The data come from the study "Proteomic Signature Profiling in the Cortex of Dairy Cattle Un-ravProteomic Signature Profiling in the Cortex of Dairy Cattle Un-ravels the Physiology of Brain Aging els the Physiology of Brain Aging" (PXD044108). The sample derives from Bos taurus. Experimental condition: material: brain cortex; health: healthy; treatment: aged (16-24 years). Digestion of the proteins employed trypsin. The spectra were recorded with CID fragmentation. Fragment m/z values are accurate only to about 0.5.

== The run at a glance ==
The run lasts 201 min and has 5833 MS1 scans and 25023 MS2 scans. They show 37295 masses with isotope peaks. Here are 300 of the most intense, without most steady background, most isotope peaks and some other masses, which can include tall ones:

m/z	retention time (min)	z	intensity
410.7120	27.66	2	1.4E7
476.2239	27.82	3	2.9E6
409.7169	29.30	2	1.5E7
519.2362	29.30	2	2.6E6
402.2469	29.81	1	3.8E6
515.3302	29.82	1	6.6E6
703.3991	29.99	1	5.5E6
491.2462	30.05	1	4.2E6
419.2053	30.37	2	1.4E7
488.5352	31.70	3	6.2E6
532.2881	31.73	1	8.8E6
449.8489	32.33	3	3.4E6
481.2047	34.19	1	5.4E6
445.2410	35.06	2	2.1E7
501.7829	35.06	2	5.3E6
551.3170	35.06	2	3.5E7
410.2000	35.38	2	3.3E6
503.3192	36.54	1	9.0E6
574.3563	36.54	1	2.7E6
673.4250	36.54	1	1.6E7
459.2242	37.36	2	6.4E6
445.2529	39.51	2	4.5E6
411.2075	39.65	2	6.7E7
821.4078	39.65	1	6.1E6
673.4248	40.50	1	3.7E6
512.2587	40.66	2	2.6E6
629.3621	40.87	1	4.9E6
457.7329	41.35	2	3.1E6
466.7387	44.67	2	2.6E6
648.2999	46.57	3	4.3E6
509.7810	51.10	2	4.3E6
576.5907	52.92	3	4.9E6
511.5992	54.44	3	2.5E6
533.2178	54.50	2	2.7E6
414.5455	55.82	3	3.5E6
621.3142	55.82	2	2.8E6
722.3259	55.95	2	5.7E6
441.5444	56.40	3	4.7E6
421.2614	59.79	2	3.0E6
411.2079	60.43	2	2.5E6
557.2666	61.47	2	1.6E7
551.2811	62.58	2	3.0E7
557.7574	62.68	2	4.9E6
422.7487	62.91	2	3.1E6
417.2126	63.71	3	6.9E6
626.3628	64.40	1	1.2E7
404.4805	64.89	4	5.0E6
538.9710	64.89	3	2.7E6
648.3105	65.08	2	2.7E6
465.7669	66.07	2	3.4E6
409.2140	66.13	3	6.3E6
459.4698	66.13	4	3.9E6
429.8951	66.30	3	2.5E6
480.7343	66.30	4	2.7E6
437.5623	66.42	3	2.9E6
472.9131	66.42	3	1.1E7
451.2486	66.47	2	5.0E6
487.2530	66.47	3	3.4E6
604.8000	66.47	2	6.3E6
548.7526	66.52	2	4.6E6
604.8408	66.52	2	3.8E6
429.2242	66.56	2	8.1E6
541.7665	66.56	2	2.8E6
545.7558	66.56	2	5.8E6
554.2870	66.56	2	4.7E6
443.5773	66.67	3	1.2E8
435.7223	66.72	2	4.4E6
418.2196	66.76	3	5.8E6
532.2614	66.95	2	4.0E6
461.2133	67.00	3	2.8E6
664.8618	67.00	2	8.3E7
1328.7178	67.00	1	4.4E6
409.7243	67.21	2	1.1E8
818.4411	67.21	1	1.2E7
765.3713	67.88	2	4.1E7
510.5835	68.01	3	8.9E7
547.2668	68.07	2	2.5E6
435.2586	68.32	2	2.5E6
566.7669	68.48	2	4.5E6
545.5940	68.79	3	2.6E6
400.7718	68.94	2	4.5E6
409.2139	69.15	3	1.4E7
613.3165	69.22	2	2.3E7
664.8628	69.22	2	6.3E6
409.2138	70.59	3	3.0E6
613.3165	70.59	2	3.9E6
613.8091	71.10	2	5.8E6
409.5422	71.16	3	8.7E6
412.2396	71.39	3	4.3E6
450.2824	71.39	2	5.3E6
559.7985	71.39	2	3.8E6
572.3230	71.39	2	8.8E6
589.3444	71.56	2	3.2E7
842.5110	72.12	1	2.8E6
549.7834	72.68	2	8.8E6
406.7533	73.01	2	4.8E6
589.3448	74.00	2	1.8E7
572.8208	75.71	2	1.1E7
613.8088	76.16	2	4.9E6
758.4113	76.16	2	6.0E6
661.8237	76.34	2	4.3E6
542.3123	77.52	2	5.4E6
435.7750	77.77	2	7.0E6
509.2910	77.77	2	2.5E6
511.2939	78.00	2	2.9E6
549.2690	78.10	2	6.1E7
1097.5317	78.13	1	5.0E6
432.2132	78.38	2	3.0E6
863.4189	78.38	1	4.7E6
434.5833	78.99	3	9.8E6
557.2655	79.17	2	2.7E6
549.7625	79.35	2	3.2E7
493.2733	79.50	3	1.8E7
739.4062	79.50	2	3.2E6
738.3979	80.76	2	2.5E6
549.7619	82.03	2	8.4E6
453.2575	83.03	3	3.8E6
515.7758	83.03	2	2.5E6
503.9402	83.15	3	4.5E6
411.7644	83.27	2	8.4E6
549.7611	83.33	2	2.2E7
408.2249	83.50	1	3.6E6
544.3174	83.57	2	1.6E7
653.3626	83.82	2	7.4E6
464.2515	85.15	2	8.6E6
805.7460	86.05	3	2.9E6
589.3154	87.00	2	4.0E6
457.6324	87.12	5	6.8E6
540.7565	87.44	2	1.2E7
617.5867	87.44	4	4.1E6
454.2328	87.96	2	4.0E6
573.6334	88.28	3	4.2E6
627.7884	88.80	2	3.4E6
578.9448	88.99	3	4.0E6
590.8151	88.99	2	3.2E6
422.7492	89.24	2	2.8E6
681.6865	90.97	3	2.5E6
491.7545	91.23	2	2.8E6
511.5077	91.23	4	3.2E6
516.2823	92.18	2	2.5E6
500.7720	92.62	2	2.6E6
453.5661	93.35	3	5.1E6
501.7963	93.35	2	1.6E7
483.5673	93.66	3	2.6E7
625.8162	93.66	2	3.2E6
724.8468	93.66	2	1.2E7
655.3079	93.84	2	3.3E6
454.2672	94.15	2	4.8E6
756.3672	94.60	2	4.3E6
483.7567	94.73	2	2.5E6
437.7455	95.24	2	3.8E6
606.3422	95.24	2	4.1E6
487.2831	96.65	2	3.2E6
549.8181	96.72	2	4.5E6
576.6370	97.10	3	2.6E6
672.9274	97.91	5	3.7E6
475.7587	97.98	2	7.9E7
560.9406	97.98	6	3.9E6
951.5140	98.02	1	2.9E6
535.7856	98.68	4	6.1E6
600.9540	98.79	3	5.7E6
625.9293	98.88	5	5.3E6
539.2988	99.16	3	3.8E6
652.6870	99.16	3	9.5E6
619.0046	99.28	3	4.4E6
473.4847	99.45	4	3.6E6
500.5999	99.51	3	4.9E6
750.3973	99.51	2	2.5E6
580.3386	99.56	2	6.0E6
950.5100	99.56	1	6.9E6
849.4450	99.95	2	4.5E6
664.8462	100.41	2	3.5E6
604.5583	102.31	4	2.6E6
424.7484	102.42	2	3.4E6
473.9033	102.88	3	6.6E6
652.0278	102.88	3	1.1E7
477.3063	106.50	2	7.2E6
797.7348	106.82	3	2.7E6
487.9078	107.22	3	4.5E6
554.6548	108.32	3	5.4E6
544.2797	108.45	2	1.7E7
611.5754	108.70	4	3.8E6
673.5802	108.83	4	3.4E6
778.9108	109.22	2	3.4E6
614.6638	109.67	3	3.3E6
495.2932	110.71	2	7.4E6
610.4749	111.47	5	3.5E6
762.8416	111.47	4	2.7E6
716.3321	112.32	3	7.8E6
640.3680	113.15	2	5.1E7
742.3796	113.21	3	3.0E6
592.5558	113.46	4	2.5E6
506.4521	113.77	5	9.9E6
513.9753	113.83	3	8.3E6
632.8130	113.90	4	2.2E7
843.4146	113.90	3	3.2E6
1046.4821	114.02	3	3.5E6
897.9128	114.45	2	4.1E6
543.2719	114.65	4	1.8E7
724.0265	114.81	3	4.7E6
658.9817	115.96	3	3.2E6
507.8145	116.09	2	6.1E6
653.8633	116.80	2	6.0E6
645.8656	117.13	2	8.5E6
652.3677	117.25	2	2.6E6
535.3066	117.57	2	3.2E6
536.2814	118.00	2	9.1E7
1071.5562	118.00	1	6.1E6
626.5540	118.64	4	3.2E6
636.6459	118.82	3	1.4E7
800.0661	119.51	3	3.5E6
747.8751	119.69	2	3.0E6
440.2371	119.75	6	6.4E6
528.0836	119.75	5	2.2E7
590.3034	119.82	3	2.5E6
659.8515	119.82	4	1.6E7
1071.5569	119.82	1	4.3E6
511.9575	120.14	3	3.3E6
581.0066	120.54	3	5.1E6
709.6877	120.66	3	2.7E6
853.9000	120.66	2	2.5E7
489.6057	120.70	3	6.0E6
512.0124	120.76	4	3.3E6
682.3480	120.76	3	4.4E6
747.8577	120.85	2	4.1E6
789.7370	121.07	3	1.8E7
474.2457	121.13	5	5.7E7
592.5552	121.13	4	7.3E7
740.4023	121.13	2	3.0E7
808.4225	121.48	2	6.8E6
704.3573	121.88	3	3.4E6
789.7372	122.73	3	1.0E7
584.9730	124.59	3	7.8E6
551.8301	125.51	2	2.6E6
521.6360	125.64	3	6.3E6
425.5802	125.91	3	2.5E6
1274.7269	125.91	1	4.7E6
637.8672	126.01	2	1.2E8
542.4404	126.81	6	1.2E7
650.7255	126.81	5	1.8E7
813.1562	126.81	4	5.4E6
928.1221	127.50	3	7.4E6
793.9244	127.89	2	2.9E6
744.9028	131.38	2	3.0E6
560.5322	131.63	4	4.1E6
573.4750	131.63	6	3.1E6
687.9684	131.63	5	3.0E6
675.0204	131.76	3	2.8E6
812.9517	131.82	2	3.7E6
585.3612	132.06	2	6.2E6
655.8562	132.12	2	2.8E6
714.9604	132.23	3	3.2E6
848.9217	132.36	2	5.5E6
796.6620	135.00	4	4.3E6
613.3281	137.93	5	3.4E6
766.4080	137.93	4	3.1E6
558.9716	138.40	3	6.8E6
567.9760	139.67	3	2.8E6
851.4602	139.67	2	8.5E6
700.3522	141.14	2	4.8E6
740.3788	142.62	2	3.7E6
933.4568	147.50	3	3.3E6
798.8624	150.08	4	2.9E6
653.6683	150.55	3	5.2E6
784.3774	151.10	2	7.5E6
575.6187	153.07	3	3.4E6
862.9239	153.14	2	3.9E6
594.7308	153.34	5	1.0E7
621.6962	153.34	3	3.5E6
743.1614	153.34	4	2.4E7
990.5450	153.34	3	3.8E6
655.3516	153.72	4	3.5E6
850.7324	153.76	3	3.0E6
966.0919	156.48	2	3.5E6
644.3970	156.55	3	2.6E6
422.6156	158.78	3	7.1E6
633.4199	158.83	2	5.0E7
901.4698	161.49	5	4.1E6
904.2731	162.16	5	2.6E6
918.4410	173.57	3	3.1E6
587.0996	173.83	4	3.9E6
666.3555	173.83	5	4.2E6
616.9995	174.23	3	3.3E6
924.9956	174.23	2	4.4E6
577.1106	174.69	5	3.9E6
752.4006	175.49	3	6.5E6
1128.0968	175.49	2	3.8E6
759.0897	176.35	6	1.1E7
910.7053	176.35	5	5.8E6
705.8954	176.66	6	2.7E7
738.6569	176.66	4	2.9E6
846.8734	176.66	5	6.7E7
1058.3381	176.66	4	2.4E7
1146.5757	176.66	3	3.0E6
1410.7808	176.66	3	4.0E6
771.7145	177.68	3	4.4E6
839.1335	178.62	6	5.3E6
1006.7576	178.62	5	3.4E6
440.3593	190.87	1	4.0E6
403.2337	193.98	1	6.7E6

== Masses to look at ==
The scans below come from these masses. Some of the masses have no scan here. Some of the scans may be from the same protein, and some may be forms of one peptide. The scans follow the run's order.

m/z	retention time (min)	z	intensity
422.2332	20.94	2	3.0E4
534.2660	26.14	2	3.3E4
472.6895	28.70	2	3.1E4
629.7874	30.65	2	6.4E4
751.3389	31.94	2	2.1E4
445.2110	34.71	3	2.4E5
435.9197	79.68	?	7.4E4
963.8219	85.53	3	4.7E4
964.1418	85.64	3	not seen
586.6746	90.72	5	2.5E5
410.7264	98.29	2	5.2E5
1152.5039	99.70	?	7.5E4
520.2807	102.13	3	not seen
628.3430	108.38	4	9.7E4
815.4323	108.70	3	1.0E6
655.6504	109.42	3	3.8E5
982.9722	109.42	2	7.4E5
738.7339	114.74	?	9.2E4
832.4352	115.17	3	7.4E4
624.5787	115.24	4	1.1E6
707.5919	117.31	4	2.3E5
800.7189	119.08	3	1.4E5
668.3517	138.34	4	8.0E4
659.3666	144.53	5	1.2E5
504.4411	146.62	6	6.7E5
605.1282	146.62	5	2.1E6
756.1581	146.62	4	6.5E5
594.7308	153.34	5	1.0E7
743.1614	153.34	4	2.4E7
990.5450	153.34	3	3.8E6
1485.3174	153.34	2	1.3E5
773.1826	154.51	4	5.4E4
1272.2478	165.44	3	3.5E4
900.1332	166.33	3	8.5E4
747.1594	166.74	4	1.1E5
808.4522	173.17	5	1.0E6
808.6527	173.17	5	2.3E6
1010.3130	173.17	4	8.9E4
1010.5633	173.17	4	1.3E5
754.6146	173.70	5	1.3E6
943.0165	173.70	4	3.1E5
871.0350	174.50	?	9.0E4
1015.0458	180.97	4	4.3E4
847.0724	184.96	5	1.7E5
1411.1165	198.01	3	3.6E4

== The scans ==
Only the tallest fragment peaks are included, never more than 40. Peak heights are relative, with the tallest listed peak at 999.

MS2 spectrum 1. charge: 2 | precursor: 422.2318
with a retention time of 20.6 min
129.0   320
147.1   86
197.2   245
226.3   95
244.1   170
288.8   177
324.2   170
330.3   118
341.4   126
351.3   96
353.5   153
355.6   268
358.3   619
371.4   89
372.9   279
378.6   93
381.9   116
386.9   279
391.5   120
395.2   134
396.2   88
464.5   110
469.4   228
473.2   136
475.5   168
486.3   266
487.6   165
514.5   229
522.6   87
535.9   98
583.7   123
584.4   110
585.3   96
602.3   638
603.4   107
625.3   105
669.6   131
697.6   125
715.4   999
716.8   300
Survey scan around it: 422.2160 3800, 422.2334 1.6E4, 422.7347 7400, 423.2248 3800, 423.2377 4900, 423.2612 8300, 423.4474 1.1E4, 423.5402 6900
Explained peaks: [(129.0, "y1-18"), (147.1, "y1"), (244.1, "y2"), (358.3, "y3"), (371.4, "b3"), (473.2, "y4"), (486.3, "b4"), (602.3, "y5"), (603.4, "y5 isotope"), (715.4, "y6")]
Possible identities:
1. KLEDNPK (near certain, 99%)
From: Elongation factor 1-alpha 2 (EEF1A2, Q32PH8)

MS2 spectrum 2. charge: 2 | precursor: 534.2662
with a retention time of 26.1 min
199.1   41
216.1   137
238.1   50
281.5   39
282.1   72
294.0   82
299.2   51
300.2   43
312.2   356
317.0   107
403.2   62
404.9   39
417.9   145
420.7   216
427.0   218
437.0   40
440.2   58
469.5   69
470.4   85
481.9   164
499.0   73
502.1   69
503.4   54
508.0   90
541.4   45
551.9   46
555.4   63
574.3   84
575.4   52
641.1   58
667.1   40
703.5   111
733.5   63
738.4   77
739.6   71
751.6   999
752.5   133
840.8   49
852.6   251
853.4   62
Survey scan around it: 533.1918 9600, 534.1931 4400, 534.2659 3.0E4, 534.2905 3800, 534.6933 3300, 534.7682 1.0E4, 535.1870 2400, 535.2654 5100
Explained peaks: [(199.1, "b2-17"), (216.1, "b2"), (299.2, "b3-18"), (312.2, "y2"), (317.0, "b3"), (417.9, "y7-18^2"), (427.0, "y7^2 or y3"), (481.9, "y8-18^2"), (555.4, "y4"), (733.5, "y6-18"), (738.4, "b7-18"), (751.6, "y6"), (752.5, "y6 isotope"), (852.6, "y7")]
Possible identities:
1. SQTPVQDHR (near certain, 99%)
From: Microtubule associated protein 1B (MAP1B, A0A3Q1MTY6)

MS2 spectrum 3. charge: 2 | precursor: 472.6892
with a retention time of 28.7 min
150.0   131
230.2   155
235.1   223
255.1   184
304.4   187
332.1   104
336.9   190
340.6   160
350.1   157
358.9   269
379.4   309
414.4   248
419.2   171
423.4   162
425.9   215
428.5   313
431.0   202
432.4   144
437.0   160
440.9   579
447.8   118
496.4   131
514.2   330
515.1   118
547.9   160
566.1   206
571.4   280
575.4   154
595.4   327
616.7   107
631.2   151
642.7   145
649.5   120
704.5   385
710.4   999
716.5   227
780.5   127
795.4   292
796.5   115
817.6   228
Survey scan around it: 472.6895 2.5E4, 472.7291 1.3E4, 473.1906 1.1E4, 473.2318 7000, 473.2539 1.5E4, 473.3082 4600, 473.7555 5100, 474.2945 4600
Explained peaks: [(150.0, "y1"), (235.1, "b2"), (332.1, "b3-18"), (350.1, "b3"), (379.4, "y3"), (419.2, "b4-18"), (566.1, "b5"), (595.4, "y5"), (710.4, "y6"), (795.4, "b7"), (796.5, "b7 isotope")]
Possible identities:
1. SM[+15.9949]DSETKM (near certain, 99%)
From: Excitatory amino acid transporter 1 (SLC1A3, P46411)

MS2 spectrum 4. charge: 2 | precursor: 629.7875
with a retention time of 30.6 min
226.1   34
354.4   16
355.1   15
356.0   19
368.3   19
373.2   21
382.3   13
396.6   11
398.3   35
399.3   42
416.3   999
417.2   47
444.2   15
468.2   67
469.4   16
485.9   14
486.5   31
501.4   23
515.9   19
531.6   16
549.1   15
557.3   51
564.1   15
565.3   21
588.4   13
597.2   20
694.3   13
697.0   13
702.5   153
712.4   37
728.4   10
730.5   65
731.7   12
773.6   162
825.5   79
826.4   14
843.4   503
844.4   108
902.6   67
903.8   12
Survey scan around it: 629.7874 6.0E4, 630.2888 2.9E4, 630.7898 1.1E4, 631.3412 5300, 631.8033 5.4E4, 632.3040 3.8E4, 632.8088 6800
Explained peaks: [(398.3, "y4-18"), (399.3, "y4-17"), (416.3, "y4"), (417.2, "y4 isotope"), (468.2, "b4-18"), (486.5, "b4"), (557.3, "b5"), (702.5, "y8"), (773.6, "y9"), (825.5, "b9-18"), (843.4, "b9"), (844.4, "b9 isotope"), (902.6, "y10"), (903.8, "y10 isotope")]
Possible identities:
1. [+42.0106]-ADKEAGGGDPGSR (near certain, 99%)
From: Heat shock 70 kDa protein 12A (HSPA12A, A0A3Q1M166)

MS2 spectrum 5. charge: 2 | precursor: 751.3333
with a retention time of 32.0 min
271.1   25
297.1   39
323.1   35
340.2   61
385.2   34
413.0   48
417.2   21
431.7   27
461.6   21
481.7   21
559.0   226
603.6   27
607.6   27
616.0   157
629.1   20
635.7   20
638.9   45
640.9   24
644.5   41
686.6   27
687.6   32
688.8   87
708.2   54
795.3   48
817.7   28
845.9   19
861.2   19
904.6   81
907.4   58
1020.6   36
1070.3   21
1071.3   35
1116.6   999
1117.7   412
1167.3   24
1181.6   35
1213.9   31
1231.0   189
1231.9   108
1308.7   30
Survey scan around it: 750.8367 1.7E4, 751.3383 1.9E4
Explained peaks: [(385.2, "b5"), (559.0, "y9^2"), (616.0, "y10^2"), (688.8, "y5"), (817.7, "y6"), (904.6, "y7"), (1116.6, "y9"), (1117.7, "y9 isotope"), (1181.6, "b12-17"), (1231.0, "y10"), (1231.9, "y10 isotope"), (1308.7, "b13-18")]
Possible identities:
1. GAAANPDSEEQQQR picked at isotope +1 (likely, 75%)
From: Talin 1 (TLN1, A0AAA9RW41), if the peptide is right

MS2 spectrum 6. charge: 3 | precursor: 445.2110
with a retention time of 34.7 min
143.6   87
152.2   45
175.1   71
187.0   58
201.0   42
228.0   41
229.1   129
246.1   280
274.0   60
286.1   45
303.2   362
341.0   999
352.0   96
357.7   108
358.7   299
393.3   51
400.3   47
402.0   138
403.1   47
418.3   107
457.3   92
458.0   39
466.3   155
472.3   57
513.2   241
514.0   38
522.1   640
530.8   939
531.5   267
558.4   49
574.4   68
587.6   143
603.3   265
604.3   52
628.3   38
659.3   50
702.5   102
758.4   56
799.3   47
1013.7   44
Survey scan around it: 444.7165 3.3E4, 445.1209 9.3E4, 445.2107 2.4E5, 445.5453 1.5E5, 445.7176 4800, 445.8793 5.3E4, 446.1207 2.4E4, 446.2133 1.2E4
Explained peaks: [(152.2, "y2^2"), (175.1, "y1"), (246.1, "a2"), (274.0, "b2"), (286.1, "y2-17"), (303.2, "y2"), (402.0, "y7^2"), (418.3, "y3"), (457.3, "y8-18^2"), (466.3, "y8^2"), (530.8, "y9^2"), (574.4, "y5"), (587.6, "y10^2"), (628.3, "b5-18"), (799.3, "b7-18")]
Possible identities:
1. C[+57.0215]LEENNGVDKR (likely, 80%)
2. C[+57.0215]IEENNGVDKR (long shot, 15%)
The sequence fits with Ile and with Leu.
From: Excitatory amino acid transporter 1 (SLC1A3, P46411) (or a close relative)

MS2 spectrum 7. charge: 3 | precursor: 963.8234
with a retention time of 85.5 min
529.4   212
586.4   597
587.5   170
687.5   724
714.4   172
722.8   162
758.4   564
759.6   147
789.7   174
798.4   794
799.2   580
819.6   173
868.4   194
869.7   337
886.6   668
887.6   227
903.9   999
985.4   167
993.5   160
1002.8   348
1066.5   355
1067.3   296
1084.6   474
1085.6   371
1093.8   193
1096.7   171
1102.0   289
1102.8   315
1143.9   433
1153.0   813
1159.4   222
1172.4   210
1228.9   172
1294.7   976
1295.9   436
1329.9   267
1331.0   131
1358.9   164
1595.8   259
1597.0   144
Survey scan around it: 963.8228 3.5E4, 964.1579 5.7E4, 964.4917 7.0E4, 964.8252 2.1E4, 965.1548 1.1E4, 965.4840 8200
Explained peaks: [(529.4, "y5"), (586.4, "y6"), (587.5, "y6 isotope"), (687.5, "y7"), (714.4, "y14^2"), (758.4, "y8"), (759.6, "y8 isotope"), (798.4, "y16^2"), (886.6, "y9"), (887.6, "y9 isotope"), (903.9, "y18^2"), (985.4, "y10"), (993.5, "b19-18^2"), (1002.8, "b19^2"), (1066.5, "b20^2"), (1084.6, "b10"), (1085.6, "b10 isotope"), (1096.7, "y11-17"), (1102.0, "b21^2"), (1153.0, "b22^2"), (1172.4, "b23-18^2"), (1329.9, "b26^2"), (1595.8, "y16"), (1597.0, "y16 isotope")]
Possible identities:
1. RAEALGQEQTPLPAAQDQVQATGPEAGR (very likely, 90%)
From: Microtubule associated protein 6 (MAP6, E1B919)

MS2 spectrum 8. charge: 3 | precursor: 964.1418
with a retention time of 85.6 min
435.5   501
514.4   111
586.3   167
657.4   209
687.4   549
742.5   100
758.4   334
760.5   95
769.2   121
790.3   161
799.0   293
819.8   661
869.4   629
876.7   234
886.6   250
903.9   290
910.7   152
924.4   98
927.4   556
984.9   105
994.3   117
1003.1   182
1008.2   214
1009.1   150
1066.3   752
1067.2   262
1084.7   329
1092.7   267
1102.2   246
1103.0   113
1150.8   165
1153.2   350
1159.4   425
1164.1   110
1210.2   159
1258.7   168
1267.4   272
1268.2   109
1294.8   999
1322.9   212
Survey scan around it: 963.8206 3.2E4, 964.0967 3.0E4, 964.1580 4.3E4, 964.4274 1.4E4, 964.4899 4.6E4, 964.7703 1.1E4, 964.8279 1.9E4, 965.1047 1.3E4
Explained peaks: [(586.3, "y6"), (687.4, "y7"), (758.4, "y8"), (799.0, "y16^2"), (886.6, "y9"), (903.9, "y18^2"), (994.3, "b19-18^2"), (1003.1, "b19^2"), (1084.7, "b10"), (1153.2, "b22^2"), (1258.7, "y25-18^2"), (1294.8, "b12 or b25^2")]
Possible identities:
1. RAEALGQEQTPLPAAQ[+0.9840]DQVQATGPEAGR (toss-up, 45%)
2. RAEALGQEQTPLPAAQDQ[+0.9840]VQATGPEAGR (toss-up, 40%)
Too few site-determining ions to place the modification firmly.
From: Microtubule associated protein 6 (MAP6, E1B919)

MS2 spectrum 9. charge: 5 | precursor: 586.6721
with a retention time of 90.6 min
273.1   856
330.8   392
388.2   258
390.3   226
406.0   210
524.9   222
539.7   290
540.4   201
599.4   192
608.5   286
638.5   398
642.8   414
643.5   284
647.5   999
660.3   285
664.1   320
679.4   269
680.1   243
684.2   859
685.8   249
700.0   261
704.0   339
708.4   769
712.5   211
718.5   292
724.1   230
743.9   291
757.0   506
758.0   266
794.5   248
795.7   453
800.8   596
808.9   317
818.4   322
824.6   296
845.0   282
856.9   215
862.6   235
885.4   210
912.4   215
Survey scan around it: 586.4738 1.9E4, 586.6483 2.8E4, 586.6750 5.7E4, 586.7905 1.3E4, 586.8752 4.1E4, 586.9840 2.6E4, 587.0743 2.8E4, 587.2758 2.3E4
Explained peaks: [(273.1, "y5^2"), (330.8, "y6^2"), (388.2, "y7^2"), (539.7, "y10^2"), (608.5, "y11^2"), (660.3, "y6"), (708.4, "y13^2"), (743.9, "y14^2"), (824.6, "y24^3"), (845.0, "y16^2")]
Possible identities:
1. VPFDAATLHTSTAMAAQ[+0.9840]HGMDDDGRGQK (likely, 75%)
2. VPFDAATLHTSTAMAAQHGMDDDGRGQ[+0.9840]K (long shot, 5%)
Too few site-determining ions to place the modification firmly.
From: Gelsolin (GSN, Q3SX14), if the peptide is right

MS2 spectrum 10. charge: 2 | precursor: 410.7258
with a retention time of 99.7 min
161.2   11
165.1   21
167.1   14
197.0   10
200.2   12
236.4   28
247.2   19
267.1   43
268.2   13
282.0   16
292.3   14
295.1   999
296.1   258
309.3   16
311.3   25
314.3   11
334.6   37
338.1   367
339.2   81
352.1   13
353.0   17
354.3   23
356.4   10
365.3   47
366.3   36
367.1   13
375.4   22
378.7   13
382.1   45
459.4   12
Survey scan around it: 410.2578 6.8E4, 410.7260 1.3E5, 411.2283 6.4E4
Explained peaks: none
Possible identities: unknown

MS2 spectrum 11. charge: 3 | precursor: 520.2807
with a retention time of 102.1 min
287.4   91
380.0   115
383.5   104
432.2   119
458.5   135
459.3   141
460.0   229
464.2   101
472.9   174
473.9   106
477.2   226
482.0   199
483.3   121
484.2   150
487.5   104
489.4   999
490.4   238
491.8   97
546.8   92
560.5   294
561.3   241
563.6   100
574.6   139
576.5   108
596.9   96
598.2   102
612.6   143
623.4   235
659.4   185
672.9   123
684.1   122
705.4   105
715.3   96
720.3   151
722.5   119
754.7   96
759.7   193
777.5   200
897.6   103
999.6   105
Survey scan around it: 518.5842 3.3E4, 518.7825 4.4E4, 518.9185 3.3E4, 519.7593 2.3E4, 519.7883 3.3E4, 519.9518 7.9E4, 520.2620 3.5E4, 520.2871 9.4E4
Explained peaks: [(483.3, "b4"), (659.4, "y11^2"), (684.1, "b12-18^2"), (777.5, "y7"), (897.6, "b7")]
Possible identities:
1. IKLQIWDTAGQ[+0.9840]ER (toss-up, 45%)
2. IKLQ[+0.9840]IWDTAGQER (long shot, 20%)
3. IKLQIWDTAGQER picked at isotope +1 (long shot, 10%)
From: Ras-related protein Rab-3A (RAB3A, P11023) (or a close relative), if the peptide is right

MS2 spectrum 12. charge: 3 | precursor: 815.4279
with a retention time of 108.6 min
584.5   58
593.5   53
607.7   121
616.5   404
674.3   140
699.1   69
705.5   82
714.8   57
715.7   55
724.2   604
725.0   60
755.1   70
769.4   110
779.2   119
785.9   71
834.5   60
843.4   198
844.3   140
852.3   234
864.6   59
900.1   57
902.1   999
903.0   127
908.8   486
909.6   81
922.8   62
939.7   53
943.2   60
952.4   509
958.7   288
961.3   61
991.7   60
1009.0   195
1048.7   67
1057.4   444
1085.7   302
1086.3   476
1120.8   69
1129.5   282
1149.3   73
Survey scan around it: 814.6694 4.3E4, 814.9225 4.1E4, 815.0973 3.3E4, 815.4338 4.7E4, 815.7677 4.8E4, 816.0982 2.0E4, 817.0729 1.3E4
Explained peaks: [(584.5, "y5"), (674.3, "y11^2"), (705.5, "y18^3"), (724.2, "y12^2"), (843.4, "y14-18^2"), (852.3, "y14^2 or b8-17"), (908.8, "y15^2"), (952.4, "y16^2"), (1009.0, "y17^2"), (1057.4, "y18^2"), (1085.7, "y9-18"), (1086.3, "y19^2"), (1129.5, "y20^2")]
Possible identities:
1. WSGPLSLQEVDERPQ[+0.9840]HPLQVK (toss-up, 50%)
2. WSGPLSLQ[+0.9840]EVDERPQHPLQVK (long shot, 20%)
3. WSGPLSLQEVDERPQHPLQ[+0.9840]VK (long shot, 15%)
4. WSGPLSLQEVDER[+0.9840]PQHPLQVK (long shot, 5%)
Too few site-determining ions to place the modification firmly.
From: Phosphatidylethanolamine-binding protein 1 (PEBP1, P13696)

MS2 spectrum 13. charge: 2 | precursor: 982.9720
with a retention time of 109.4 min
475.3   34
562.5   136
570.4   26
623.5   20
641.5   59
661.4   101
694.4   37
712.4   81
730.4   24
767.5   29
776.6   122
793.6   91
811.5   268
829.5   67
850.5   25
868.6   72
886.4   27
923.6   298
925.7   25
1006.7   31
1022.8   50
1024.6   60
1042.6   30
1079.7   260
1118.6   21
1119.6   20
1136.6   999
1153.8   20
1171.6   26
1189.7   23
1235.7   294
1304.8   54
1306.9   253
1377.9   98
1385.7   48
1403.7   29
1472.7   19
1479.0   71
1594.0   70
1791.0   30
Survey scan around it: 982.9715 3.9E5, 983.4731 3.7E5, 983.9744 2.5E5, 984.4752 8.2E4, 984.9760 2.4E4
Explained peaks: [(475.3, "y4"), (562.5, "y5"), (570.4, "b7-18"), (641.5, "b8-18"), (661.4, "y6"), (712.4, "b9-18"), (730.4, "b9"), (776.6, "y7"), (811.5, "b10-18"), (829.5, "b10"), (868.6, "b11-18"), (886.4, "b11"), (923.6, "y8"), (925.7, "b12-18"), (1022.8, "y9"), (1024.6, "b13-18"), (1042.6, "b13"), (1079.7, "y10"), (1118.6, "y11-18"), (1136.6, "y11"), (1171.6, "b14-18"), (1189.7, "b14"), (1235.7, "y12"), (1304.8, "b15"), (1306.9, "y13"), (1377.9, "y14"), (1385.7, "b16-18"), (1403.7, "b16"), (1472.7, "b17-18"), (1479.0, "y15"), (1594.0, "y16"), (1791.0, "b20")]
Possible identities:
1. GTGGVDTAAVGGVFDVSNADR (near certain, 99%)
From: Creatine kinase B-type (CKB, Q5EA61)

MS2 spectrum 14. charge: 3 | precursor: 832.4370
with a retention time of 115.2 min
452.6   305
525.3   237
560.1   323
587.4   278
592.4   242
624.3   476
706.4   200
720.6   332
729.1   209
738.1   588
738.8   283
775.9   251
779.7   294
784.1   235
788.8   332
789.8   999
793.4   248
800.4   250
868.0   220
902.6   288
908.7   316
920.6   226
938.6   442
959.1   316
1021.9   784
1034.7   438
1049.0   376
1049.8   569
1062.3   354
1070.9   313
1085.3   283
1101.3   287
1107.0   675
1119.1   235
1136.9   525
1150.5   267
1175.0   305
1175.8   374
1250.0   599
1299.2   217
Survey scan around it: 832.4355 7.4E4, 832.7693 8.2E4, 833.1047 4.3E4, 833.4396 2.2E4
Explained peaks: [(560.1, "b10^2"), (720.6, "y6"), (729.1, "y14-18^2"), (738.1, "y14^2"), (779.7, "b15-18^2"), (784.1, "b22^3 or y22-18^3"), (788.8, "b15^2"), (902.6, "y8-18"), (908.7, "b8"), (920.6, "y8"), (1021.9, "b9"), (1034.7, "y19^2"), (1049.8, "y9"), (1107.0, "b21^2"), (1136.9, "y10"), (1250.0, "y11")]
Possible identities:
1. KAVEHLDDLPGALSELSDLHAHK (near certain, 99%)
From: Hemoglobin subunit alpha (HBA, P01966) (or a close relative)

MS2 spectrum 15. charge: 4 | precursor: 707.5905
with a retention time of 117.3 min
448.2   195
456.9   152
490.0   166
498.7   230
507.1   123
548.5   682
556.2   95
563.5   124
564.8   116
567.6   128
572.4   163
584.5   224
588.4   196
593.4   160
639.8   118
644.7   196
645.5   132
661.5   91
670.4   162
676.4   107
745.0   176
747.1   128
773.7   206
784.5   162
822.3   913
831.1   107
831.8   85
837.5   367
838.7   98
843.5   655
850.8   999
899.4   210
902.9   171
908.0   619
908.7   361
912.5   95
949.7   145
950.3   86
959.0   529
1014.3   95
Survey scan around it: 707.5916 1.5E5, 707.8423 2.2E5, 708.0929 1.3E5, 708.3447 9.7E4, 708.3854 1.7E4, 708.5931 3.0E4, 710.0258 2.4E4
Explained peaks: [(456.9, "b7^2"), (548.5, "y15^3"), (563.5, "y10^2"), (564.8, "b9^2"), (567.6, "y16^3"), (572.4, "b4"), (588.4, "y5"), (593.4, "b10^2"), (639.8, "y18^3"), (670.4, "b12^2"), (745.0, "y13^2"), (773.7, "y14^2"), (784.5, "b6"), (822.3, "y15^2"), (850.8, "y16^2"), (908.0, "y17^2"), (908.7, "b16^2"), (912.5, "b7"), (959.0, "y18^2")]
Possible identities:
1. NWRDPDQTDGPGLSYLSSHIANVER (near certain, 99%)
From: Gelsolin (GSN, Q3SX14)

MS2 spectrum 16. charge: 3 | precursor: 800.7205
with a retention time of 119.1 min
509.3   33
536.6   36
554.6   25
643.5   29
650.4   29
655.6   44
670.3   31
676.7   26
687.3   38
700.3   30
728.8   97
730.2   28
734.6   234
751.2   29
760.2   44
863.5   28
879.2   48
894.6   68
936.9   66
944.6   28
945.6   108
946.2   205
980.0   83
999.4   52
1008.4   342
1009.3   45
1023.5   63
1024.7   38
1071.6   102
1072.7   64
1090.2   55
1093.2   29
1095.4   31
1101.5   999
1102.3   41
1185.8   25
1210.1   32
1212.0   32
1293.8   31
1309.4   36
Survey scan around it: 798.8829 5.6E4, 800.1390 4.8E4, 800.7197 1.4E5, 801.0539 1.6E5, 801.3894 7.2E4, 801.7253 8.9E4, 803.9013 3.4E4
Explained peaks: [(728.8, "y19-17^3 or y19-18^3"), (734.6, "y19^3"), (879.2, "y15^2"), (980.0, "y17^2"), (1008.4, "y18^2"), (1071.6, "y9"), (1072.7, "y9 isotope"), (1101.5, "y19^2")]
Possible identities:
1. AQWGSNMQVTLIPTHDSEVMR (toss-up, 60%)
From: Microtubule associated protein 1B (MAP1B, A0A3Q1MTY6), if the peptide is right

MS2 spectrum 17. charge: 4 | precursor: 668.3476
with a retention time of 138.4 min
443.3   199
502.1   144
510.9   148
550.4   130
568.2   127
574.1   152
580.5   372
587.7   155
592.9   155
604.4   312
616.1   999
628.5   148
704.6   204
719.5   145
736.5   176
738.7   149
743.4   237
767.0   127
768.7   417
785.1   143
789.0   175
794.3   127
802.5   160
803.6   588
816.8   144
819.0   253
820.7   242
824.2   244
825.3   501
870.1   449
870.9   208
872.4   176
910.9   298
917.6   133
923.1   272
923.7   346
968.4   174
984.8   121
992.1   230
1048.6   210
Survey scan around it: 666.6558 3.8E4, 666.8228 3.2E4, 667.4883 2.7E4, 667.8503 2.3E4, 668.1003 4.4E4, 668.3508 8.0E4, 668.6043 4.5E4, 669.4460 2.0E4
Explained peaks: [(443.3, "y4"), (574.1, "y5"), (628.5, "b10^2"), (785.1, "b13^2"), (802.5, "y7"), (917.6, "y8"), (992.1, "b17^2"), (1048.6, "b18^2")]
Possible identities:
1. LLIEMEQRLEQGQAIDDLMPAQK picked at isotope +1 (likely, 80%)
From: Creatine kinase B-type (CKB, Q5EA61), if the peptide is right

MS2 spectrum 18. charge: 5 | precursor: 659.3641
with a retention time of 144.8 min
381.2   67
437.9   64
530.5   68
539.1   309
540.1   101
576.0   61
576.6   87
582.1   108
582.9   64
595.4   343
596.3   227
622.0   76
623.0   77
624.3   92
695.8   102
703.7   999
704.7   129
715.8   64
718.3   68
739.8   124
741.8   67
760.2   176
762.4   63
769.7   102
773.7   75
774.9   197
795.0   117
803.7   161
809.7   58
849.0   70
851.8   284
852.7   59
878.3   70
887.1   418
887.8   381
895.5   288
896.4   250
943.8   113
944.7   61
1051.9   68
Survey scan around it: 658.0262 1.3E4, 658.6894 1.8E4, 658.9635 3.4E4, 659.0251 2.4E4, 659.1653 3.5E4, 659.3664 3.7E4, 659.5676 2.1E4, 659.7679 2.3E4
Explained peaks: [(381.2, "y6^2"), (437.9, "y7^2"), (539.1, "y9^2"), (582.1, "y16^3"), (595.4, "y10^2"), (624.3, "y5"), (703.7, "y12^2"), (760.2, "y13^2"), (774.9, "b15^2"), (851.8, "b17^2"), (887.1, "b18^2"), (943.8, "b19^2")]
Possible identities:
1. VAAALTKAVEHLDDLPGALSELSDLHAHKLR picked at isotope +2 (very likely, 90%)
From: Hemoglobin subunit alpha (HBA, P01966) (or a close relative)

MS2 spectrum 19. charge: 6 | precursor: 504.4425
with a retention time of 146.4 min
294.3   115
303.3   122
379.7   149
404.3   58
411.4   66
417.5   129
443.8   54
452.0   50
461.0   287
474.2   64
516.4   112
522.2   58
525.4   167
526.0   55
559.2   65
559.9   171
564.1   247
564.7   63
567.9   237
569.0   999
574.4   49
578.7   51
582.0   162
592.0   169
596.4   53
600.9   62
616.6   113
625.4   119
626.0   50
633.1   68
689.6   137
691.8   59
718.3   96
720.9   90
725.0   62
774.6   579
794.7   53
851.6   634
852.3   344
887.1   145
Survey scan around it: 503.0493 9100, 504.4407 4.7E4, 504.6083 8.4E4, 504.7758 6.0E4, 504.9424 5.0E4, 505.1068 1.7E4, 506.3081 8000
Explained peaks: [(303.3, "y5^2"), (461.0, "y8^2"), (474.2, "y4-18"), (525.4, "y9^2"), (569.0, "y10^2"), (592.0, "b18^3"), (625.4, "y11^2"), (689.6, "y13^2"), (718.3, "b14^2"), (774.6, "b15^2"), (794.7, "y15^2"), (851.6, "b17^2"), (852.3, "y16^2"), (887.1, "b18^2")]
Possible identities:
1. VAAALTKAVEHLDDLPGALSELSDLHAHK (very likely, 90%)
From: Hemoglobin subunit alpha (HBA, P01966) (or a close relative)

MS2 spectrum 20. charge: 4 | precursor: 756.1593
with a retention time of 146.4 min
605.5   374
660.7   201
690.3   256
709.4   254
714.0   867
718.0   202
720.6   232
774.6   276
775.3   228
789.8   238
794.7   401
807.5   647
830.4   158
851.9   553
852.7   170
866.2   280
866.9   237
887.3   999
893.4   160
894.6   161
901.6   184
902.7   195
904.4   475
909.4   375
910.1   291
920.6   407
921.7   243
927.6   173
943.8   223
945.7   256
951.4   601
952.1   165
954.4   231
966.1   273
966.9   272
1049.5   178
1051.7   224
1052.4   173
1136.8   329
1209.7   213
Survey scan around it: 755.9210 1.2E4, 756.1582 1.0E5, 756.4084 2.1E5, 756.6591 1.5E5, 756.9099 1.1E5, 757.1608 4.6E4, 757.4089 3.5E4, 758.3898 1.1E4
The same neutral mass as scan 19, at another charge and at about the same time. Recurring here: that scan's b14^2, b15^2, b18^2 and y15^2.
Explained peaks: [(605.5, "y5"), (690.3, "y19^3"), (718.0, "b14^2"), (720.6, "y6"), (774.6, "b15^2"), (794.7, "y15^2"), (807.5, "y7"), (851.9, "b17^2 or y16^2"), (887.3, "b18^2"), (902.7, "y8-18"), (909.4, "y17^2"), (920.6, "y8"), (921.7, "y8 isotope"), (943.8, "b19^2"), (951.4, "y27^3"), (966.1, "y18^2"), (1049.5, "y9"), (1051.7, "b21^2"), (1136.8, "y10")]
Possible identities:
1. VAAALTKAVEHLDDLPGALSELSDLHAHK (near certain, 99%)
From: Hemoglobin subunit alpha (HBA, P01966) (or a close relative)

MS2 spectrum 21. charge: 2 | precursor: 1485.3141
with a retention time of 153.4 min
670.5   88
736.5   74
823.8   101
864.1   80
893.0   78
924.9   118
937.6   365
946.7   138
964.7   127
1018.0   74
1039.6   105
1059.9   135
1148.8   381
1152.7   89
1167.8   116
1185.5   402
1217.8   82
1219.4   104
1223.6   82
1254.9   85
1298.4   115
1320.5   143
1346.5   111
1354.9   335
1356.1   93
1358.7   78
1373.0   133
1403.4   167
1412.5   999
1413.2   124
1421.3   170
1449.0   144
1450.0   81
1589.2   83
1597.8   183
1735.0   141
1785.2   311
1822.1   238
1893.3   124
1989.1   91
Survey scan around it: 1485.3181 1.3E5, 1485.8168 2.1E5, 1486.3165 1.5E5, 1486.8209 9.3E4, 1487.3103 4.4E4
Explained peaks: [(670.5, "y6"), (736.5, "a7"), (893.0, "b17^2"), (937.6, "y9"), (946.7, "b9-18"), (964.7, "b9"), (1059.9, "b10-18"), (1148.8, "b11"), (1167.8, "y11-18"), (1217.8, "b12-18"), (1219.4, "b23^2"), (1254.9, "b24^2"), (1298.4, "b25^2"), (1354.9, "b13-18 or b26^2"), (1373.0, "b13"), (1412.5, "b27^2"), (1735.0, "y16"), (1785.2, "b17"), (1822.1, "y17"), (1989.1, "y19-17")]
Possible identities:
1. LLSHSLLVTLASHLPSDFTPAVHASLDK (very likely, 90%)
From: Hemoglobin subunit alpha (HBA, P01966) (or a close relative)

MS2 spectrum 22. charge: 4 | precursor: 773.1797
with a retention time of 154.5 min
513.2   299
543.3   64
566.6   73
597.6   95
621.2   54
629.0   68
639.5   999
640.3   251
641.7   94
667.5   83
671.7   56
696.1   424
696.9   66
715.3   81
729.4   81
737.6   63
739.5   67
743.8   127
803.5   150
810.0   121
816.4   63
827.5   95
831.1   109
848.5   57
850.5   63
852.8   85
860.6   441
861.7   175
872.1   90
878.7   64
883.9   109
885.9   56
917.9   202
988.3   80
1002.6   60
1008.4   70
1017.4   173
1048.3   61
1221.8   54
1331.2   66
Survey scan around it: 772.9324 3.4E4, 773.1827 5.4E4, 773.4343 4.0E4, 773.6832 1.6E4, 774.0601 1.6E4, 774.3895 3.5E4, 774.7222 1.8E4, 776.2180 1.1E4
Explained peaks: [(513.2, "y4"), (639.5, "y11^2"), (696.1, "y12^2"), (729.4, "y6"), (743.8, "b15^2"), (831.1, "b9"), (850.5, "b17^2"), (860.6, "y15^2"), (1017.4, "y18^2")]
Possible identities:
1. KEGN[+0.9840]ASGVSLLEALDTILPPTRPTDKPLR (long shot, 25%)
2. KEGNASGVSLLEALDTILPPTR[+0.9840]PTDKPLR (long shot, 5%)
Too few site-determining ions to place the modification firmly.
From: Elongation factor 1-alpha 2 (EEF1A2, Q32PH8), if the peptide is right

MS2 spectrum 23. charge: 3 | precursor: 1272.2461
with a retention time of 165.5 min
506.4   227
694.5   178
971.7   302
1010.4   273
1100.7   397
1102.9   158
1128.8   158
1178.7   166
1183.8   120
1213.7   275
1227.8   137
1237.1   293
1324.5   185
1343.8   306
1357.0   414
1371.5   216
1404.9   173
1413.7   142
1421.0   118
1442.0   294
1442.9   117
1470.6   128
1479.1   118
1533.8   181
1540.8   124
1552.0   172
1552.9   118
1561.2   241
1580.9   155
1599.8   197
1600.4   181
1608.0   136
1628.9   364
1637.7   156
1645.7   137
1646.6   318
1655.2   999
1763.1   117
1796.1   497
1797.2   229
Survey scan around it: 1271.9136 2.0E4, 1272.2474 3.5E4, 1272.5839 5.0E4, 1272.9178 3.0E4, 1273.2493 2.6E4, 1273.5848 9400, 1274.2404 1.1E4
Explained peaks: [(506.4, "y4"), (694.5, "y6"), (971.7, "y8"), (1100.7, "y9"), (1178.7, "b22-18^2"), (1213.7, "y10"), (1237.1, "b23^2"), (1442.0, "y12"), (1442.9, "y12 isotope"), (1479.1, "y26^2"), (1540.8, "y13"), (1561.2, "b28^2"), (1580.9, "b29-18^2"), (1600.4, "y28^2"), (1628.9, "y29^2"), (1646.6, "b30-18^2"), (1655.2, "b30^2"), (1796.1, "y16"), (1797.2, "y16 isotope")]
Possible identities:
1. GSDWLGDQDAIHYMTEQ[+0.9840]APASVVELENYGMPFSR (toss-up, 45%)
2. GSDWLGDQ[+0.9840]DAIHYMTEQAPASVVELENYGMPFSR (long shot, 30%)
Too few site-determining ions to place the modification firmly.
From: Succinate dehydrogenase [ubiquinone] flavoprotein subunit, mitochondrial (SDHA, P31039), if the peptide is right

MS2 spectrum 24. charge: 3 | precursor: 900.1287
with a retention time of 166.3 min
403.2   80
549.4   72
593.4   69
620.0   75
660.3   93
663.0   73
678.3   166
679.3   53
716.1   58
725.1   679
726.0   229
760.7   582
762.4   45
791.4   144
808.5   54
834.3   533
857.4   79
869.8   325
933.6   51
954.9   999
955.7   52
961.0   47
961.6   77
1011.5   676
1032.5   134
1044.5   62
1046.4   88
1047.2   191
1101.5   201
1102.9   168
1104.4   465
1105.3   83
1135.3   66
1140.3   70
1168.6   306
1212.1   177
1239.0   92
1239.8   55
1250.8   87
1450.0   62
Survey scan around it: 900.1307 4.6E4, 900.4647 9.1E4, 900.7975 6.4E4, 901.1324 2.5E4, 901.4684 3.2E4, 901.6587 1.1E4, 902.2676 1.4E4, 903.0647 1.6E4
Explained peaks: [(403.2, "b4-18"), (593.4, "y5"), (620.0, "y12^2"), (660.3, "b7-18"), (678.3, "b7"), (679.3, "b7 isotope"), (716.1, "y14-18^2"), (725.1, "y14^2"), (760.7, "y15^2"), (791.4, "b8"), (834.3, "y16^2"), (857.4, "y26^3"), (869.8, "y17^2"), (933.6, "a10"), (954.9, "y19^2"), (961.6, "b10"), (1011.5, "y20^2"), (1032.5, "b11"), (1046.4, "y21^2"), (1101.5, "y11"), (1104.4, "y22^2"), (1135.3, "b23^2"), (1168.6, "y24^2"), (1212.1, "y25^2"), (1250.8, "b13")]
Possible identities:
1. [+42.0106]-SFSGADALLGAFAPLHGGGSLHYALAR (near certain, 99%)
From: Neurofilament heavy polypeptide (NEFH, A0AAA9TL86)

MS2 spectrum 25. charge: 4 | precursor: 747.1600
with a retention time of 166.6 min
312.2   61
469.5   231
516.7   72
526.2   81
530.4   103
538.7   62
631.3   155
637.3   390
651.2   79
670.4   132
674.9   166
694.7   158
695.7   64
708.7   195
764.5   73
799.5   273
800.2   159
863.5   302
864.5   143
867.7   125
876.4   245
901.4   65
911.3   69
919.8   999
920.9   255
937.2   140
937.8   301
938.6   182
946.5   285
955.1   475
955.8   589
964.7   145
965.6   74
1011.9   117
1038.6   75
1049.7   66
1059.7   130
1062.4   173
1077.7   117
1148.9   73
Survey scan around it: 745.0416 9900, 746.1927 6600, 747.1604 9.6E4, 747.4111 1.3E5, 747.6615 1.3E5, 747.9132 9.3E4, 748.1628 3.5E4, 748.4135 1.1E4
Relative to scan 21, this peptide measures about 16.00 Da heavier. The peaks in common include that scan's b9, b11, y6 and y9. Moved by the same mass, divided by the ion's charge: scan 21's b17^2 to 901.4.
Explained peaks: [(469.5, "y9^2"), (637.3, "y18^3"), (670.4, "y6"), (674.9, "y19^3"), (694.7, "y13^2"), (708.7, "y20^3"), (764.5, "b7"), (800.2, "b15^2"), (863.5, "b8"), (864.5, "b8 isotope"), (876.4, "y16^2"), (901.4, "b17^2"), (919.8, "y17^2"), (937.8, "y9"), (938.6, "y9 isotope"), (955.1, "y18^2"), (964.7, "b9"), (965.6, "b9 isotope"), (1011.9, "y19^2"), (1038.6, "y10"), (1049.7, "a10"), (1059.7, "b10-18"), (1062.4, "y20^2"), (1077.7, "b10"), (1148.9, "b11")]
Possible identities:
1. LLSHSLLVTLASHLP[+15.9949]SDFTPAVHASLDK (likely, 70%)
2. LLSHSLLVTLASH[+15.9949]LPSDFTPAVHASLDK (long shot, 15%)
Too few site-determining ions to place the modification firmly.
From: Hemoglobin subunit alpha (HBA, P01966) (or a close relative)

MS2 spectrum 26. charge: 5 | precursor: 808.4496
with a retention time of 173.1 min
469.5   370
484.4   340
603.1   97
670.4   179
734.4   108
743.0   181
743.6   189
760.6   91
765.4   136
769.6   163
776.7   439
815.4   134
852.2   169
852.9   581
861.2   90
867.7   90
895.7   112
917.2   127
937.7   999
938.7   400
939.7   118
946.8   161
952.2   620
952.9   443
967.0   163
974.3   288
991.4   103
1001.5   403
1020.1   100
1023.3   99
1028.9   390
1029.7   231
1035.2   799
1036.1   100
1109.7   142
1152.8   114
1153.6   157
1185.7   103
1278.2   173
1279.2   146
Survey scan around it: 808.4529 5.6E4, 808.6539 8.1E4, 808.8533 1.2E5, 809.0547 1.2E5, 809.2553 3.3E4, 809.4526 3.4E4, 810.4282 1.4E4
Explained peaks: [(469.5, "y9^2"), (484.4, "b4"), (670.4, "y6"), (743.0, "y14^2"), (760.6, "b13^2"), (769.6, "y7"), (917.2, "b16^2"), (937.7, "y9"), (938.7, "y9 isotope"), (952.2, "b26^3"), (967.0, "b17^2"), (1152.8, "b21^2"), (1185.7, "y11"), (1278.2, "b23^2")]
Possible identities:
1. LRVDPVNFKLLSHSLLVTLASHLPSDFTPAVHASLDK (very likely, 90%)
From: Hemoglobin subunit alpha (HBA, P01966) (or a close relative)

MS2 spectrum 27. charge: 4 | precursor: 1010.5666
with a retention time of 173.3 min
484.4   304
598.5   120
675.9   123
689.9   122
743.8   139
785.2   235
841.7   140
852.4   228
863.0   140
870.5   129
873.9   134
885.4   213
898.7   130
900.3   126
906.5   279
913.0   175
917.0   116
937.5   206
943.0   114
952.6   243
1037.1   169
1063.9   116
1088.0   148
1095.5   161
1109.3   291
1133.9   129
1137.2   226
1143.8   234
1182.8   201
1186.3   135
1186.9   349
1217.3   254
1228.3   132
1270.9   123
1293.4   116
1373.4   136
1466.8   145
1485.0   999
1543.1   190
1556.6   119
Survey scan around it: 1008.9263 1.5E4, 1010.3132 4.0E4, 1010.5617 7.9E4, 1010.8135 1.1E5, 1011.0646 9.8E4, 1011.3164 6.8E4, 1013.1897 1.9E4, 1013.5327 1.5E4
Explained peaks: [(484.4, "b4"), (852.4, "b23^3"), (917.0, "b16^2"), (937.5, "y9"), (1109.3, "b20^2"), (1143.8, "b21-18^2"), (1182.8, "b10"), (1466.8, "y14-18"), (1485.0, "y14")]
Possible identities:
1. LRVDPVNFKLLSHSLLVTLASHLPSDFTPAVHASLDK picked at isotope +1 (toss-up, 60%)
From: Hemoglobin subunit alpha (HBA, P01966) (or a close relative), if the peptide is right

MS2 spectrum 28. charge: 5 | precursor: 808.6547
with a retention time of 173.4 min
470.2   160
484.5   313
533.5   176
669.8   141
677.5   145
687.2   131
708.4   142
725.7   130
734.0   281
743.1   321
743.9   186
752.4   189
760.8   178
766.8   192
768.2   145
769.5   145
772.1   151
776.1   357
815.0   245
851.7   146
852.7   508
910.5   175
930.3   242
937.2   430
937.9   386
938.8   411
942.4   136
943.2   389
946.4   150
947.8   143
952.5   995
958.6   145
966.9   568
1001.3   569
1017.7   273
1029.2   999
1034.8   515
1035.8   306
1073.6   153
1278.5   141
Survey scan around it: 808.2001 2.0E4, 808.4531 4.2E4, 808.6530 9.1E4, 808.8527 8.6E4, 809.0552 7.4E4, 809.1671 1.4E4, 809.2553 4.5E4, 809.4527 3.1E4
Explained peaks: [(484.5, "b4"), (533.5, "y5"), (669.8, "y19^3"), (743.1, "y14^2"), (760.8, "b13^2"), (769.5, "y7"), (937.9, "y9"), (966.9, "b17^2"), (1001.3, "b27^3"), (1034.8, "b28^3")]
Possible identities:
1. LRVDPVNFKLLSHSLLVTLASHLPSDFTPAVHASLDK picked at isotope +1 (toss-up, 45%)
2. LRVDPVN[+0.9840]FKLLSHSLLVTLASHLPSDFTPAVHASLDK (long shot, 25%)
3. LR[+0.9840]VDPVNFKLLSHSLLVTLASHLPSDFTPAVHASLDK (long shot, 5%)
From: Hemoglobin subunit alpha (HBA, P01966) (or a close relative), if the peptide is right

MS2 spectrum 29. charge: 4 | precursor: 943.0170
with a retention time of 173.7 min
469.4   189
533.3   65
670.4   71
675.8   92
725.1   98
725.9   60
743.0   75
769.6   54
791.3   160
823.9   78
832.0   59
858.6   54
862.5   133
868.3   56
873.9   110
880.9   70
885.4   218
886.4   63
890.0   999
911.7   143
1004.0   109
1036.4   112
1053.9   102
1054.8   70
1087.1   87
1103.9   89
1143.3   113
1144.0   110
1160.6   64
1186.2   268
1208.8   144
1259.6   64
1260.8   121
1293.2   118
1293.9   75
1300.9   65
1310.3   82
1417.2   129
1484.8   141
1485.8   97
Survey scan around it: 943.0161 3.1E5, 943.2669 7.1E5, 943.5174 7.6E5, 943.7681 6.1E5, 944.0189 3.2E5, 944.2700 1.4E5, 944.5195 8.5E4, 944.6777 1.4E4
Relative to scan 26, the neutral mass is about 269.17 Da lighter. Recurring here: that scan's y6, y7, y9^2 and y14^2. Shifted by that mass, divided by the ion's charge: scan 26's b17^2 to 832.0 (b15^2 here), b23^2 to 1143.3 (b21^2 here), b26^3 to 862.5 (b24^3 here).
Explained peaks: [(469.4, "y9^2"), (533.3, "y5"), (670.4, "y6"), (725.1, "b20^3"), (743.0, "y14^2"), (769.6, "y7"), (823.9, "b23^3"), (832.0, "b15^2"), (862.5, "b24^3"), (911.7, "y17^2"), (1004.0, "y19^2"), (1053.9, "y20^2"), (1087.1, "b20^2"), (1103.9, "y21^2"), (1143.3, "b21^2"), (1160.6, "y22^2"), (1293.2, "b24^2"), (1417.2, "b26^2"), (1484.8, "y14"), (1485.8, "y14 isotope")]
Possible identities:
1. VDPVNFKLLSHSLLVTLASHLPSDFTPAVHASLDK (very likely, 90%)
From: Hemoglobin subunit alpha (HBA, P01966) (or a close relative)

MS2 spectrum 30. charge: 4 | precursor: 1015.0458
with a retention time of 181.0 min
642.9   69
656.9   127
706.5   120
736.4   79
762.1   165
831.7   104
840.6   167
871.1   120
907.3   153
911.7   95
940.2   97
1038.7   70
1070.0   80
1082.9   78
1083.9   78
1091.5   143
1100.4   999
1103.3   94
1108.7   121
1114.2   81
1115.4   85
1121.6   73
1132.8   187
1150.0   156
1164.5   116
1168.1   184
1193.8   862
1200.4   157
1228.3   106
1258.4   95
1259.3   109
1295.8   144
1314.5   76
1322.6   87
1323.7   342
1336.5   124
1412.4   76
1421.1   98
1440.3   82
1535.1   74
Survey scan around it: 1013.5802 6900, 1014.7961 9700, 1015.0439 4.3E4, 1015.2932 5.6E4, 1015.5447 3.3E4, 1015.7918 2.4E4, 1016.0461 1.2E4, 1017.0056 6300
Explained peaks: [(656.9, "b12^2"), (706.5, "b13^2"), (907.3, "y17^2"), (1100.4, "y20^2"), (1150.0, "y21^2"), (1314.5, "y24-18^2"), (1323.7, "y24^2"), (1421.1, "b26^2")]
Possible identities:
1. QFAAIHAEAPEFVEMSVEQEILVTGIKVVDLLAPYAK picked at isotope +1 (toss-up, 40%)
2. QFAAIHAEAPEFVEMSVEQ[+0.9840]EILVTGIKVVDLLAPYAK (long shot, 10%)
From: ATP synthase F(1) complex catalytic subunit beta, mitochondrial (ATP5F1B, P00829), if the peptide is right

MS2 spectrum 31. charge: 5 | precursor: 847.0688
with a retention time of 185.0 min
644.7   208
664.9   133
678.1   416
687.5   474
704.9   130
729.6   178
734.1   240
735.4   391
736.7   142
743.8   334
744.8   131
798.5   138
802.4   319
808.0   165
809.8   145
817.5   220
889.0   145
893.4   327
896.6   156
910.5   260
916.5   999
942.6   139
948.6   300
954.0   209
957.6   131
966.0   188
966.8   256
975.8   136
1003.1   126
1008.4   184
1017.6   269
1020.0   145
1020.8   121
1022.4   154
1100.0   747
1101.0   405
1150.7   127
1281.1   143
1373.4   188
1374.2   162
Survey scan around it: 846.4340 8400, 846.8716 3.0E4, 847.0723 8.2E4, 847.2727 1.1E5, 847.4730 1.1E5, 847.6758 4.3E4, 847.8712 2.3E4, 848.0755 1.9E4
Explained peaks: [(735.4, "y7"), (743.8, "b14^2"), (817.5, "y8-17"), (893.4, "b17^2"), (948.6, "y9"), (966.0, "y18^2"), (966.8, "b18^2"), (1100.0, "y21^2"), (1281.1, "y24^2"), (1373.4, "y26^2 or y39^3")]
Possible identities:
1. LLSHSLLVTLASHLPSDFTPAVHASLDKFLANVSTVLTSK picked at isotope +1 (long shot, 20%)
2. LLSHSLLVTLASHLPSDFTPAVHASLDKFLAN[+0.9840]VSTVLTSK (long shot, 10%)
Deamidation and a 13C precursor both add about 1 Da.
From: Hemoglobin subunit alpha (HBA, P01966) (or a close relative), if the peptide is right

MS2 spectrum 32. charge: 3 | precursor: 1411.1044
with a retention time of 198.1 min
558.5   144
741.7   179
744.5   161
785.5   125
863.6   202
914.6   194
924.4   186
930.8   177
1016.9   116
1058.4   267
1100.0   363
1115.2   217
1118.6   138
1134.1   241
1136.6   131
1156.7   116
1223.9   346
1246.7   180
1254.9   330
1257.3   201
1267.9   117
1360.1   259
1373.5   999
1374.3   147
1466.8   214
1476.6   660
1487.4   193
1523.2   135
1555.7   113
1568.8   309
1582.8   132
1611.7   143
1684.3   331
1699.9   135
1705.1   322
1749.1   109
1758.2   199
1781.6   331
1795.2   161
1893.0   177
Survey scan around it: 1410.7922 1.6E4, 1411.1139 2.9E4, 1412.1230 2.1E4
Explained peaks: [(863.6, "b8"), (1100.0, "y21^2"), (1156.7, "y33^3"), (1223.9, "y23^2"), (1254.9, "b24^2"), (1373.5, "y39^3 or y26^2"), (1476.6, "b28^2"), (1568.8, "y30-18^2"), (1582.8, "b15"), (1699.9, "b32^2"), (1749.1, "b33^2"), (1795.2, "y17")]
Possible identities:
1. LLSHSLLVTLASHLPSDFTPAVHASLDKFLAN[+0.9840]VSTVLTSK (toss-up, 55%)
2. LLSHSLLVTLASHLPSDFTPAVHASLDKFLANVSTVLTSK picked at isotope +1 (long shot, 15%)
Deamidation and a 13C precursor both add about 1 Da.
From: Hemoglobin subunit alpha (HBA, P01966) (or a close relative), if the peptide is right

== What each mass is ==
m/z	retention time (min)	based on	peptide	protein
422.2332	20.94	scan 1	KLEDNPK	EEF1A2
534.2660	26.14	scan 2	SQTPVQDHR	MAP1B
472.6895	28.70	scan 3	SM[+15.9949]DSETKM	SLC1A3
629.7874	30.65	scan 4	[+42.0106]-ADKEAGGGDPGSR	HSPA12A
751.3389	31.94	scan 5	GAAANPDSEEQQQR picked at isotope +1 (uncertain)	TLN1, if the peptide is right
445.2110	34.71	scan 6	C[+57.0215]LEENNGVDKR (I or L uncertain)	SLC1A3 (or a close relative)
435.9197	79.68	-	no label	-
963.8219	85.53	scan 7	RAEALGQEQTPLPAAQDQVQATGPEAGR	MAP6
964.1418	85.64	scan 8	RAEALGQEQTPLPAAQ[+0.9840]DQVQATGPEAGR (site uncertain)	MAP6
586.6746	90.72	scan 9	VPFDAATLHTSTAMAAQ[+0.9840]HGMDDDGRGQK (uncertain)	GSN, if the peptide is right
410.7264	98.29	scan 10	no label	-
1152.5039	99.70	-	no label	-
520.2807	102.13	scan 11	IKLQIWDTAGQ[+0.9840]ER (only a guess)	RAB3A (or a close relative), if the peptide is right
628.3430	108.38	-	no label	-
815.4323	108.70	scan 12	WSGPLSLQEVDERPQ[+0.9840]HPLQVK (site uncertain)	PEBP1
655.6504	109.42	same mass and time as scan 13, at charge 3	GTGGVDTAAVGGVFDVSNADR	CKB
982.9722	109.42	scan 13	GTGGVDTAAVGGVFDVSNADR	CKB
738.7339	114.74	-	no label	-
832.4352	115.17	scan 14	KAVEHLDDLPGALSELSDLHAHK	HBA (or a close relative)
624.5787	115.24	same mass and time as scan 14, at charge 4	KAVEHLDDLPGALSELSDLHAHK	HBA (or a close relative)
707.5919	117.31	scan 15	NWRDPDQTDGPGLSYLSSHIANVER	GSN
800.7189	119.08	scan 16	AQWGSNMQVTLIPTHDSEVMR (uncertain)	MAP1B, if the peptide is right
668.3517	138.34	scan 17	LLIEMEQRLEQGQAIDDLMPAQK picked at isotope +1 (uncertain)	CKB, if the peptide is right
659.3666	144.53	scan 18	VAAALTKAVEHLDDLPGALSELSDLHAHKLR picked at isotope +2	HBA (or a close relative)
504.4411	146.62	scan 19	VAAALTKAVEHLDDLPGALSELSDLHAHK	HBA (or a close relative)
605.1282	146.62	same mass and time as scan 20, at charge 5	VAAALTKAVEHLDDLPGALSELSDLHAHK	HBA (or a close relative)
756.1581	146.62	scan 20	VAAALTKAVEHLDDLPGALSELSDLHAHK	HBA (or a close relative)
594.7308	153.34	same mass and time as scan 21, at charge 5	LLSHSLLVTLASHLPSDFTPAVHASLDK	HBA (or a close relative)
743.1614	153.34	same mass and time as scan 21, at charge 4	LLSHSLLVTLASHLPSDFTPAVHASLDK	HBA (or a close relative)
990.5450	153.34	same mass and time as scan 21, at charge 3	LLSHSLLVTLASHLPSDFTPAVHASLDK	HBA (or a close relative)
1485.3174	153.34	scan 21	LLSHSLLVTLASHLPSDFTPAVHASLDK	HBA (or a close relative)
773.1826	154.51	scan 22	KEGN[+0.9840]ASGVSLLEALDTILPPTRPTDKPLR (only a guess)	EEF1A2, if the peptide is right
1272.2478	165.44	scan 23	GSDWLGDQDAIHYMTEQ[+0.9840]APASVVELENYGMPFSR (only a guess)	SDHA, if the peptide is right
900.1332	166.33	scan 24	[+42.0106]-SFSGADALLGAFAPLHGGGSLHYALAR	NEFH
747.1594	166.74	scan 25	LLSHSLLVTLASHLP[+15.9949]SDFTPAVHASLDK (site uncertain)	HBA (or a close relative)
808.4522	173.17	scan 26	LRVDPVNFKLLSHSLLVTLASHLPSDFTPAVHASLDK	HBA (or a close relative)
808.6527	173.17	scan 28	LRVDPVNFKLLSHSLLVTLASHLPSDFTPAVHASLDK picked at isotope +1 (only a guess)	HBA (or a close relative), if the peptide is right
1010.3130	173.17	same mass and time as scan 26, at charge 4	LRVDPVNFKLLSHSLLVTLASHLPSDFTPAVHASLDK	HBA (or a close relative)
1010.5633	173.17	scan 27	LRVDPVNFKLLSHSLLVTLASHLPSDFTPAVHASLDK picked at isotope +1 (uncertain)	HBA (or a close relative), if the peptide is right
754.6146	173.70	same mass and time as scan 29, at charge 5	VDPVNFKLLSHSLLVTLASHLPSDFTPAVHASLDK	HBA (or a close relative)
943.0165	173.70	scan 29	VDPVNFKLLSHSLLVTLASHLPSDFTPAVHASLDK	HBA (or a close relative)
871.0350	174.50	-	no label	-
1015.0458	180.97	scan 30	QFAAIHAEAPEFVEMSVEQEILVTGIKVVDLLAPYAK picked at isotope +1 (only a guess)	ATP5F1B, if the peptide is right
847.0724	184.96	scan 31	LLSHSLLVTLASHLPSDFTPAVHASLDKFLANVSTVLTSK picked at isotope +1 (only a guess)	HBA (or a close relative), if the peptide is right
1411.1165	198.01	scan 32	LLSHSLLVTLASHLPSDFTPAVHASLDKFLAN[+0.9840]VSTVLTSK (uncertain)	HBA (or a close relative), if the peptide is right

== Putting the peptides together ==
- Scans 3 and 6: 2 peptides of Excitatory amino acid transporter 1 (SLC1A3, P46411). These scans cover residues 375-385 and 535-542 of its 542 residues. 1 of the peptides could also come from a close relative.
- Scans 14, 18, 19, 20, 21, 25, 26 and 29: 6 peptides of Hemoglobin subunit alpha (HBA, P01966). These scans cover residues 63-128 of its 142 residues. Scans 27, 28, 31 and 32 may belong here too.